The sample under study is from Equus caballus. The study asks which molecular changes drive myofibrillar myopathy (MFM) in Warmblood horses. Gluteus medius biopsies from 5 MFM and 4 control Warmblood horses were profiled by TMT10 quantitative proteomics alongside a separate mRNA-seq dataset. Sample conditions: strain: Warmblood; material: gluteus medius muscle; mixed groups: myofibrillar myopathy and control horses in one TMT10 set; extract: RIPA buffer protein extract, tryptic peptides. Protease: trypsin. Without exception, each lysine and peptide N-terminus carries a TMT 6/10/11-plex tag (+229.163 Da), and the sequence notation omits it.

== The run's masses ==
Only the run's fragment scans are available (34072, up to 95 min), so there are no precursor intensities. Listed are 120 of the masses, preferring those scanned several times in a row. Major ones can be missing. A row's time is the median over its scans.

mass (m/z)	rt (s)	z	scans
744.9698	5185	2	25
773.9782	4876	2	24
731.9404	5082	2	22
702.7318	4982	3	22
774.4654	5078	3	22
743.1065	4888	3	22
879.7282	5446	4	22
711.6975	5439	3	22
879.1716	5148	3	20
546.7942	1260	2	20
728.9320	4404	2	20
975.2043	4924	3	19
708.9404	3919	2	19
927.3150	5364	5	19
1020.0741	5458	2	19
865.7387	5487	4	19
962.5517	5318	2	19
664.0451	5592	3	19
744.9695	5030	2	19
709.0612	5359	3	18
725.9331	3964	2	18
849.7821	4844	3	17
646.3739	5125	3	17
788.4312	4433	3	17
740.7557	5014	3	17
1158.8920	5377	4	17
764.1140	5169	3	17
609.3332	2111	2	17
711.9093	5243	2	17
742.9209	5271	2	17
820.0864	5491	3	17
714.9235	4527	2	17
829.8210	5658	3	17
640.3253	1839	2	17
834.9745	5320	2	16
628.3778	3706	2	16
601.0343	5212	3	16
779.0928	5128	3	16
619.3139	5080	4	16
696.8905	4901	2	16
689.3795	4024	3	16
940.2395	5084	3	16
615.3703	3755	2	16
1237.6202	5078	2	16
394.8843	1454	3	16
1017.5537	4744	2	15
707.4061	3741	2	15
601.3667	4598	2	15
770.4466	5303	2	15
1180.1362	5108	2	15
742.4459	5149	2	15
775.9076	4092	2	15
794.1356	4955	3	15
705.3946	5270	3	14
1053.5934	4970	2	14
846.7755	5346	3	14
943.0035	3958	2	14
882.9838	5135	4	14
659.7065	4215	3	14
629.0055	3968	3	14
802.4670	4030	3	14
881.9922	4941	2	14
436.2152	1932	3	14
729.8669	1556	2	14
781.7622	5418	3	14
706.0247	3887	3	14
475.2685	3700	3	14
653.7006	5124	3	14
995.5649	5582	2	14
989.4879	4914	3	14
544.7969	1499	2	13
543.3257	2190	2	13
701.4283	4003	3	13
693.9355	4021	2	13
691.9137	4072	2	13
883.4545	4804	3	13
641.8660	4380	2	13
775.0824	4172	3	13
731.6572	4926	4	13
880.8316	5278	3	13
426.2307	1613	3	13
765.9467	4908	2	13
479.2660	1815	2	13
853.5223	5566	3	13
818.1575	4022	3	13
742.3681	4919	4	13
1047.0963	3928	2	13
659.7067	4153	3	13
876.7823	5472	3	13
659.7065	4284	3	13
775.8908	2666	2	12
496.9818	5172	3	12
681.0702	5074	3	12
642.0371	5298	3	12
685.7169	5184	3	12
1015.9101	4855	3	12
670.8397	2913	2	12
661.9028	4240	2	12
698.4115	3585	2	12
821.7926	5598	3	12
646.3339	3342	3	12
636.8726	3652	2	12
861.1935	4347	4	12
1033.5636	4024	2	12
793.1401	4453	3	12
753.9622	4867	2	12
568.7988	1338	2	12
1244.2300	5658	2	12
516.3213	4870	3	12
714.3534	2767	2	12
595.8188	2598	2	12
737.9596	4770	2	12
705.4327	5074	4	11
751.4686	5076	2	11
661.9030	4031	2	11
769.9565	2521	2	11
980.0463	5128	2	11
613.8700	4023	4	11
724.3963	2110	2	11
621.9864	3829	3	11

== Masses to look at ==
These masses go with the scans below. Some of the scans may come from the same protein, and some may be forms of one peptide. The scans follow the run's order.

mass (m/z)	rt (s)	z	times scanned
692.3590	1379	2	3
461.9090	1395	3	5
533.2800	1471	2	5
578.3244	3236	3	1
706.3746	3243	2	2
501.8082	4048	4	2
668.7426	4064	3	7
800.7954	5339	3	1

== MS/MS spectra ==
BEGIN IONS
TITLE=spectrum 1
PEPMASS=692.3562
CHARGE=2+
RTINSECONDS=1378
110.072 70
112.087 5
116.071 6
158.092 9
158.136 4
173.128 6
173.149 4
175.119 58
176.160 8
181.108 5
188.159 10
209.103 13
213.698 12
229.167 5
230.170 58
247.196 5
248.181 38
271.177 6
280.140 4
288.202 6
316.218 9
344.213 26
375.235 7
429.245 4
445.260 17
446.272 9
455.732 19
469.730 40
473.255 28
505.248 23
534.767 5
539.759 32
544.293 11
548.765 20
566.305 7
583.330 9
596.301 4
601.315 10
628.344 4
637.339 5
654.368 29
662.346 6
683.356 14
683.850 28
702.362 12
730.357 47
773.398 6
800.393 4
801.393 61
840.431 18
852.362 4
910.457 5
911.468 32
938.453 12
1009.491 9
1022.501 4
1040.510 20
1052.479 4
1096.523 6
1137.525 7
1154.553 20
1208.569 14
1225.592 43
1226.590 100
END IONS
Ions assigned: 110.072 imm. H, 801.393 b6, 175.119 y1, 230.170 tag ion, 730.357 b5, 469.730 b7++, 911.468 y9, 539.759 b9-H2O++, 654.368 y6, 683.850 precursor-NH3++, 473.255 b2, 344.213 b1, 505.248 b8++, 548.765 b9++, 1040.510 y10, 840.431 y8, 445.260 a2, 683.356 precursor-H2O++, 209.103 int(AH), 938.453 b7, 702.362 a5, 544.293 b3, 601.315 b4, 446.272 y4, 583.330 y5, 316.218 a1, 1009.491 b8, 158.092 y1-NH3, 566.305 y5-NH3, 375.235 y3, 288.202 y2, 271.177 y2-NH3, 773.398 a6, 1096.523 b9, 637.339 y6-NH3, 910.457 a7, 112.087 imm. R-NH3, 181.108 int(AH-CO), 596.301 b10-H2O++, 280.140 int(AHA), 429.245 y4-NH3, 1022.501 y10-H2O
Rank 1: NEAGEAHASIR (very strong, 99%)

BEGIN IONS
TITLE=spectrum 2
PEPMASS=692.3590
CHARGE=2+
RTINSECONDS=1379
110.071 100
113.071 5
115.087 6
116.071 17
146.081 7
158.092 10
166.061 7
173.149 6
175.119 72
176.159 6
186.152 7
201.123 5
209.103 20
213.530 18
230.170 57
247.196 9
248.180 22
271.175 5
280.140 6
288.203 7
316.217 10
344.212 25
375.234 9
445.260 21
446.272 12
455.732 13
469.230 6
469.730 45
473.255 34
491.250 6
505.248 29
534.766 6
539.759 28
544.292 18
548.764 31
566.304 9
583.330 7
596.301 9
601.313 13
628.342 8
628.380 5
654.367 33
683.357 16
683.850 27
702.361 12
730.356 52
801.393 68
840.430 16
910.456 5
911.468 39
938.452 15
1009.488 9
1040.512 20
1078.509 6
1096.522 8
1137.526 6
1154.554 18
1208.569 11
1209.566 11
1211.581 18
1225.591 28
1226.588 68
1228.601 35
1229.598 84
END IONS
The same precursor as scan 1 and at about the same time. Shared peaks include that scan's y2, y3, y4, y5, y6, y8, y9 and y10.
Ions assigned: 110.071 imm. H, 175.119 y1, 801.393 b6, 230.170 tag ion, 730.356 b5, 469.730 b7++, 911.468 y9, 473.255 b2, 654.367 y6, 548.764 b9++, 505.248 b8++, 539.759 b9-H2O++, 683.850 precursor-NH3++, 344.212 b1, 445.260 a2, 1040.512 y10, 209.103 int(AH), 544.292 b3, 840.430 y8, 683.357 precursor-H2O++, 938.452 b7, 601.313 b4, 702.361 a5, 446.272 y4, 316.217 a1, 158.092 y1-NH3, 566.304 y5-NH3, 375.234 y3, 1009.488 b8, 596.301 b10-H2O++, 1096.522 b9, 288.203 y2, 583.330 y5, 1078.509 b9-H2O, 280.140 int(AHA), 201.123 int(SI), 271.175 y2-NH3, 910.456 a7
Rank 1: NEAGEAHASIR (very strong, 99%)

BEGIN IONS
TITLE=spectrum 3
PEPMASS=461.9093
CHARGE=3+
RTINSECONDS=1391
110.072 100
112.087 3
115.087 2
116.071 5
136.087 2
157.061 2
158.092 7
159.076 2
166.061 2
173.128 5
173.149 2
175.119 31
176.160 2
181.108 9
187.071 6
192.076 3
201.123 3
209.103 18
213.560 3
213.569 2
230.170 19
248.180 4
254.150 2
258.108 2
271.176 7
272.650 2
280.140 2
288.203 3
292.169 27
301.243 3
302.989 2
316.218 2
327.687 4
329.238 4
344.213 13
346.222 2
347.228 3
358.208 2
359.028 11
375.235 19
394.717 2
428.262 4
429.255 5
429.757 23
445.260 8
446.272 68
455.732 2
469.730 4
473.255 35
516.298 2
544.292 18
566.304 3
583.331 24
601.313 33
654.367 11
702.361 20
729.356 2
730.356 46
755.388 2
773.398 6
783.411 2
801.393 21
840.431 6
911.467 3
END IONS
Same neutral mass as scan 2, in a different charge state and at about the same time. Shared peaks include scan 2's y1, y2, y3, y4, y5, y6, y8 and y9.
Ions assigned: 110.072 imm. H, 446.272 y4, 730.356 b5, 473.255 b2, 601.313 b4, 175.119 y1, 292.169 y5++, 583.331 y5, 801.393 b6, 702.361 a5, 375.235 y3, 230.170 tag ion, 544.292 b3, 209.103 int(AH), 344.213 b1, 654.367 y6, 181.108 int(AH-CO), 445.260 a2, 158.092 y1-NH3, 271.176 y2-NH3, 840.431 y8, 773.398 a6, 187.071 int(GE), 173.128 int(SI-CO), 327.687 y6++, 469.730 b7++, 428.262 y4-H2O, 201.123 int(SI), 911.467 y9, 566.304 y5-NH3, 112.087 imm. R-NH3, 288.203 y2, 358.208 y3-NH3, 516.298 a3, 783.411 y7, 280.140 int(AHA), 159.076 int(AS), 316.218 a1, 258.108 int(EAG)
Rank 1: NEAGEAHASIR (very strong, 99%)

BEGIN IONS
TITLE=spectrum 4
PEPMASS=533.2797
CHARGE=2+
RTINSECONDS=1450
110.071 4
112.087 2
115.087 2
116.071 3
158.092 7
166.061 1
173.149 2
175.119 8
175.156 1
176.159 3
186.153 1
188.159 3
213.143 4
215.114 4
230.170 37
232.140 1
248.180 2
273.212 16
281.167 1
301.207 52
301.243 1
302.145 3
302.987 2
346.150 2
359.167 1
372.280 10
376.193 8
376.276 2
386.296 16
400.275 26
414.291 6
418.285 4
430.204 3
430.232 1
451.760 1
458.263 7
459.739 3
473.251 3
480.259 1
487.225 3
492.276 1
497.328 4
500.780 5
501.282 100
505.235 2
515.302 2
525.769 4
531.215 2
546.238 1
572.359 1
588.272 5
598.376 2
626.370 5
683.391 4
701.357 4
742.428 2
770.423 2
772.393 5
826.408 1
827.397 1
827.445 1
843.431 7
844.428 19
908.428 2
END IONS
Ions assigned: 501.282 precursor-CH4SO++, 301.207 b1, 230.170 tag ion, 273.212 a1, 386.296 a2, 175.119 y1, 376.193 y4, 158.092 y1-NH3, 414.291 b2, 626.370 b4-CH4SO, 588.272 y6-CH4SO, 497.328 b3-CH4SO, 701.357 y7-CH4SO, 215.114 y2-NH3, 683.391 b5-CH4SO, 487.225 y5-H2O, 302.145 y3-NH3, 112.087 imm. R-NH3, 770.423 b6-CH4SO, 505.235 y5, 359.167 y4-NH3, 827.445 b7-CH4SO, 232.140 y2
Rank 1: AIM[Oxidation]EGSGR (very strong, 99%)

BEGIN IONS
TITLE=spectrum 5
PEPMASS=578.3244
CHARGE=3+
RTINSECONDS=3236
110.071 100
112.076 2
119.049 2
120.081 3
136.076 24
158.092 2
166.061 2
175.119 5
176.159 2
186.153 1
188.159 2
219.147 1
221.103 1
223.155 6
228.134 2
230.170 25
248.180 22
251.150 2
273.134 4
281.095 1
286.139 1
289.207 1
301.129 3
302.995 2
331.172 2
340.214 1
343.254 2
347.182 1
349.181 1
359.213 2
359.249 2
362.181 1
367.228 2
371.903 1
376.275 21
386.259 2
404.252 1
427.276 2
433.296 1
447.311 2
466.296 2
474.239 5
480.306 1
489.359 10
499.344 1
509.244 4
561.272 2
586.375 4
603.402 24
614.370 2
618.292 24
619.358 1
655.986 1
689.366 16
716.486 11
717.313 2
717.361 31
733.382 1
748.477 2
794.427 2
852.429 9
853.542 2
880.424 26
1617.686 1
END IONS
Ions assigned: 110.071 imm. H, 717.361 b5, 880.424 b6, 230.170 tag ion, 603.402 y3, 136.076 imm. Y, 618.292 b4, 376.275 y1, 689.366 a5, 716.486 y4, 489.359 y2, 852.429 a6, 223.155 int(HI-CO), 474.239 b2, 273.134 int(YH-CO), 586.375 y3-NH3, 509.244 b7++, 301.129 int(YH), 853.542 y5, 561.272 b3, 359.213 b1, 251.150 int(HI), 427.276 y5++, 228.134 int(IN), 359.249 y1-NH3
Rank 1: EDSGVYHINLK (very strong, 99%)

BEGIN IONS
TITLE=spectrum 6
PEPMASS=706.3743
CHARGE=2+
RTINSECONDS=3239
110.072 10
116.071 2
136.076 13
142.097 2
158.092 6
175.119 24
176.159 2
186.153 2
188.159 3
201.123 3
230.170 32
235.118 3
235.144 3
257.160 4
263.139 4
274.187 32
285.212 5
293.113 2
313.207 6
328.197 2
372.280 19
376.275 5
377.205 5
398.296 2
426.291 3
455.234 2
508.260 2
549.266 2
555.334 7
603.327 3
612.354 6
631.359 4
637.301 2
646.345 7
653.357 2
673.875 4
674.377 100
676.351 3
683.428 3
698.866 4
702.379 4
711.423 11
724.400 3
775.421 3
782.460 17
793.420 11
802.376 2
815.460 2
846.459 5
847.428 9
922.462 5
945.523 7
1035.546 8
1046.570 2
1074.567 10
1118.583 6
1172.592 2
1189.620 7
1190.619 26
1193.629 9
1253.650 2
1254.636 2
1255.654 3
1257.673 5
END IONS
Ions assigned: 674.377 precursor-CH4SO++, 274.187 y2, 230.170 tag ion, 175.119 y1, 782.460 b6-CH4SO, 136.076 imm. Y, 711.423 b5-CH4SO, 793.420 y7, 1074.567 b8-CH4SO, 1035.546 y9, 555.334 b3-CH4SO, 945.523 b7-CH4SO, 158.092 y1-NH3, 612.354 b4-CH4SO, 922.462 y8, 377.205 b1, 846.459 b6, 257.160 y2-NH3, 775.421 b5, 426.291 b2-CH4SO, 676.351 b4, 549.266 y4-NH3
Rank 1: M[Oxidation]IEGVAYEVR (very strong, 99%)

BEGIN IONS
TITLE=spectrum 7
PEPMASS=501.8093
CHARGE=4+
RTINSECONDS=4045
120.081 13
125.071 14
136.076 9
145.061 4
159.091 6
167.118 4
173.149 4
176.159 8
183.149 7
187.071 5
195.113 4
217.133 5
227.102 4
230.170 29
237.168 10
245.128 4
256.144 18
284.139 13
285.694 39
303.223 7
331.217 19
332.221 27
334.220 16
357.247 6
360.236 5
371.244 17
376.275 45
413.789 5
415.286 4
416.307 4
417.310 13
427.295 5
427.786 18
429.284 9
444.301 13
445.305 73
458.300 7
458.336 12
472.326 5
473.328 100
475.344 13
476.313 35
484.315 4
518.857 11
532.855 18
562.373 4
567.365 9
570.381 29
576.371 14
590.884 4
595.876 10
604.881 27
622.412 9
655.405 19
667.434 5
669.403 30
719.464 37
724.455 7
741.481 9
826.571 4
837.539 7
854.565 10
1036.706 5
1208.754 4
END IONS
Ions assigned: 473.328 y2, 376.275 y1, 285.694 y3++, 476.313 b6++, 669.403 b10++, 570.381 y3, 230.170 tag ion, 604.881 b9++, 427.786 b5++, 532.855 b7++, 371.244 b4++, 334.220 y4++, 576.371 b8++, 237.168 y2++, 595.876 b9-H2O++, 854.565 b5, 741.481 b4, 567.365 b8-H2O++, 837.539 b5-NH3, 724.455 b4-NH3, 187.071 int(GE), 667.434 y4, 145.061 int(SG), 167.118 int(PP-CO), 826.571 a5, 227.102 int(EP), 195.113 int(PP), 1208.754 b9
Rank 1: LRLEIPISGEPPPK (very strong, 99%)

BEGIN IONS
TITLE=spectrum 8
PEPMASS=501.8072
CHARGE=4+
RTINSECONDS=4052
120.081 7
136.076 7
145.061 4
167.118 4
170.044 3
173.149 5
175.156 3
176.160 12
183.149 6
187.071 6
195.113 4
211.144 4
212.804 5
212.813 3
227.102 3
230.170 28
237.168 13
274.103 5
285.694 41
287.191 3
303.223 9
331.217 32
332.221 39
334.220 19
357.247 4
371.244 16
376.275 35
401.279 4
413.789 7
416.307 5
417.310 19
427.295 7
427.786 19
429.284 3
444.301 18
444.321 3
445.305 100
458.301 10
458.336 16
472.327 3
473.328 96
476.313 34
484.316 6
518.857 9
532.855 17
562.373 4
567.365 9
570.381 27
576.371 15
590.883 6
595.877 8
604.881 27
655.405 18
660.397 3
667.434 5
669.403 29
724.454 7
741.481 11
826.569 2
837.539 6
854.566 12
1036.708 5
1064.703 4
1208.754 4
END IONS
Same precursor as scan 7 and at about the same time. The peaks in common include scan 7's b10++, y1, y2, y2++, y3, y3++, y4 and y4++.
Ions assigned: 473.328 y2, 285.694 y3++, 376.275 y1, 476.313 b6++, 669.403 b10++, 230.170 tag ion, 570.381 y3, 604.881 b9++, 334.220 y4++, 427.786 b5++, 532.855 b7++, 371.244 b4++, 576.371 b8++, 237.168 y2++, 854.566 b5, 741.481 b4, 567.365 b8-H2O++, 595.877 b9-H2O++, 724.454 b4-NH3, 837.539 b5-NH3, 183.149 int(IP-CO), 187.071 int(GE), 667.434 y4, 274.103 int(SGE), 1036.708 a7, 145.061 int(SG), 195.113 int(PP), 211.144 int(IP), 167.118 int(PP-CO), 1064.703 b7, 1208.754 b9, 227.102 int(EP), 660.397 b10-H2O++, 826.569 a5
Rank 1: LRLEIPISGEPPPK (very strong, 99%)

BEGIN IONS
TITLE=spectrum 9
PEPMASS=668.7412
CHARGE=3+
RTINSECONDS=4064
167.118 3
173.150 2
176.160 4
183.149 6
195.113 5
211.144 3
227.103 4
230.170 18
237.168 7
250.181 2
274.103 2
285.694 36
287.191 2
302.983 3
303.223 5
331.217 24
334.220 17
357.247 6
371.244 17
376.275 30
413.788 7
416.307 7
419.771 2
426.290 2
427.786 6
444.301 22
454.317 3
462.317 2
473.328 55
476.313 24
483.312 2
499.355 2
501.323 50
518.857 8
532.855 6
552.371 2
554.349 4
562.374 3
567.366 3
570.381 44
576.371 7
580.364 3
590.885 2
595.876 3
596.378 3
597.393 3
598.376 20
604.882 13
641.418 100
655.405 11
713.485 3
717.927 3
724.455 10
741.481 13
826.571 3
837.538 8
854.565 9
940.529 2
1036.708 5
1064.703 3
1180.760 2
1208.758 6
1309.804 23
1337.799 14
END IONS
The same neutral mass as scan 8, in a different charge state and at about the same time. Recurring here: scan 8's b9, b9++, y1, y2, y2++, y3, y3++ and y4++.
Ions assigned: 473.328 y2, 570.381 y3, 285.694 y3++, 376.275 y1, 476.313 b6++, 1309.804 a10, 230.170 tag ion, 334.220 y4++, 371.244 b4++, 1337.799 b10, 741.481 b4, 604.882 b9++, 724.455 b4-NH3, 854.565 b5, 837.538 b5-NH3, 237.168 y2++, 576.371 b8++, 532.855 b7++, 427.786 b5++, 183.149 int(IP-CO), 1208.758 b9, 1036.708 a7, 195.113 int(PP), 227.103 int(EP), 167.118 int(PP-CO), 826.571 a5, 567.366 b8-H2O++, 713.485 a4, 717.927 b11++, 211.144 int(IP), 1064.703 b7, 596.378 b9-H2O++ 13C, 595.876 b9-H2O++, 940.529 y7, 274.103 int(SGE), 250.181 b2++, 552.371 y3-H2O, 499.355 b2, 1180.760 a9
Rank 1: LRLEIPISGEPPPK (very strong, 99%)

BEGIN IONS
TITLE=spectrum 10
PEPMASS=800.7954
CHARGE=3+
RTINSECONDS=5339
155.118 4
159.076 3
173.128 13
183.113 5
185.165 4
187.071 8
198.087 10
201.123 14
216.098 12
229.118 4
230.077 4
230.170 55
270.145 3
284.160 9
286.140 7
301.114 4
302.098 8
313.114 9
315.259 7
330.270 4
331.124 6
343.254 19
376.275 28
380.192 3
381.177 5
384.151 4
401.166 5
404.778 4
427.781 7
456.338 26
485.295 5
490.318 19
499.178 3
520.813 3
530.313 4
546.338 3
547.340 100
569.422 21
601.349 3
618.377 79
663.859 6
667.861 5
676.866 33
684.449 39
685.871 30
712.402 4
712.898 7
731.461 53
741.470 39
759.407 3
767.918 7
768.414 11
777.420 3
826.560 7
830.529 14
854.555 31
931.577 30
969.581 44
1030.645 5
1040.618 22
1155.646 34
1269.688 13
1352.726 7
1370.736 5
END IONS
Ions assigned: 547.340 y3, 618.377 y4, 230.170 tag ion, 731.461 y5, 969.581 b7, 741.470 b5, 684.449 b4, 1155.646 b9, 854.555 b6, 931.577 y7, 376.275 y1, 456.338 b2, 1040.618 b8, 569.422 b3, 490.318 y2, 343.254 b1, 201.123 int(TV), 830.529 y6, 173.128 int(TV-CO), 1269.688 b10, 216.098 int(NT), 198.087 int(NT-H2O), 313.114 int(DNT-H2O), 187.071 int(DA), 302.098 int(DAD), 315.259 a1, 1352.726 b11-H2O, 826.560 a6, 286.140 int(LDG), 331.124 int(DNT), 183.113 int(TV-H2O), 1030.645 y8, 401.166 int(DGLD), 1370.736 b11, 229.118 int(LD), 230.077 int(DN), 530.313 y3-NH3, 301.114 int(ADN), 601.349 y4-NH3, 159.076 int(DA-CO)
Rank 1: IILDGLDADNTVTVIAGNK (very strong, 99%)

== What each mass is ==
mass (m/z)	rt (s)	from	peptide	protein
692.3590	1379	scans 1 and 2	NEAGEAHASIR	MYBPC1
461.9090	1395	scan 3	NEAGEAHASIR	MYBPC1
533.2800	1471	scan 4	AIM[Oxidation]EGSGR	MYBPC1
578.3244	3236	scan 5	EDSGVYHINLK	MYBPC1
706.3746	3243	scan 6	M[Oxidation]IEGVAYEVR	MYBPC1
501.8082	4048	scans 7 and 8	LRLEIPISGEPPPK	MYBPC1
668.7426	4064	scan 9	LRLEIPISGEPPPK	MYBPC1
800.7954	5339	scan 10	IILDGLDADNTVTVIAGNK	MYBPC1

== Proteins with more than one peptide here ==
- Scans 1, 2, 3, 4, 5, 6, 7, 8, 9 and 10: 6 peptides of Myosin-binding protein C, slow-type (MYBPC1, A0A3Q2L3W6). These scans cover residues 561-593, 602-609, 629-650 and 721-730 of its 1189 residues.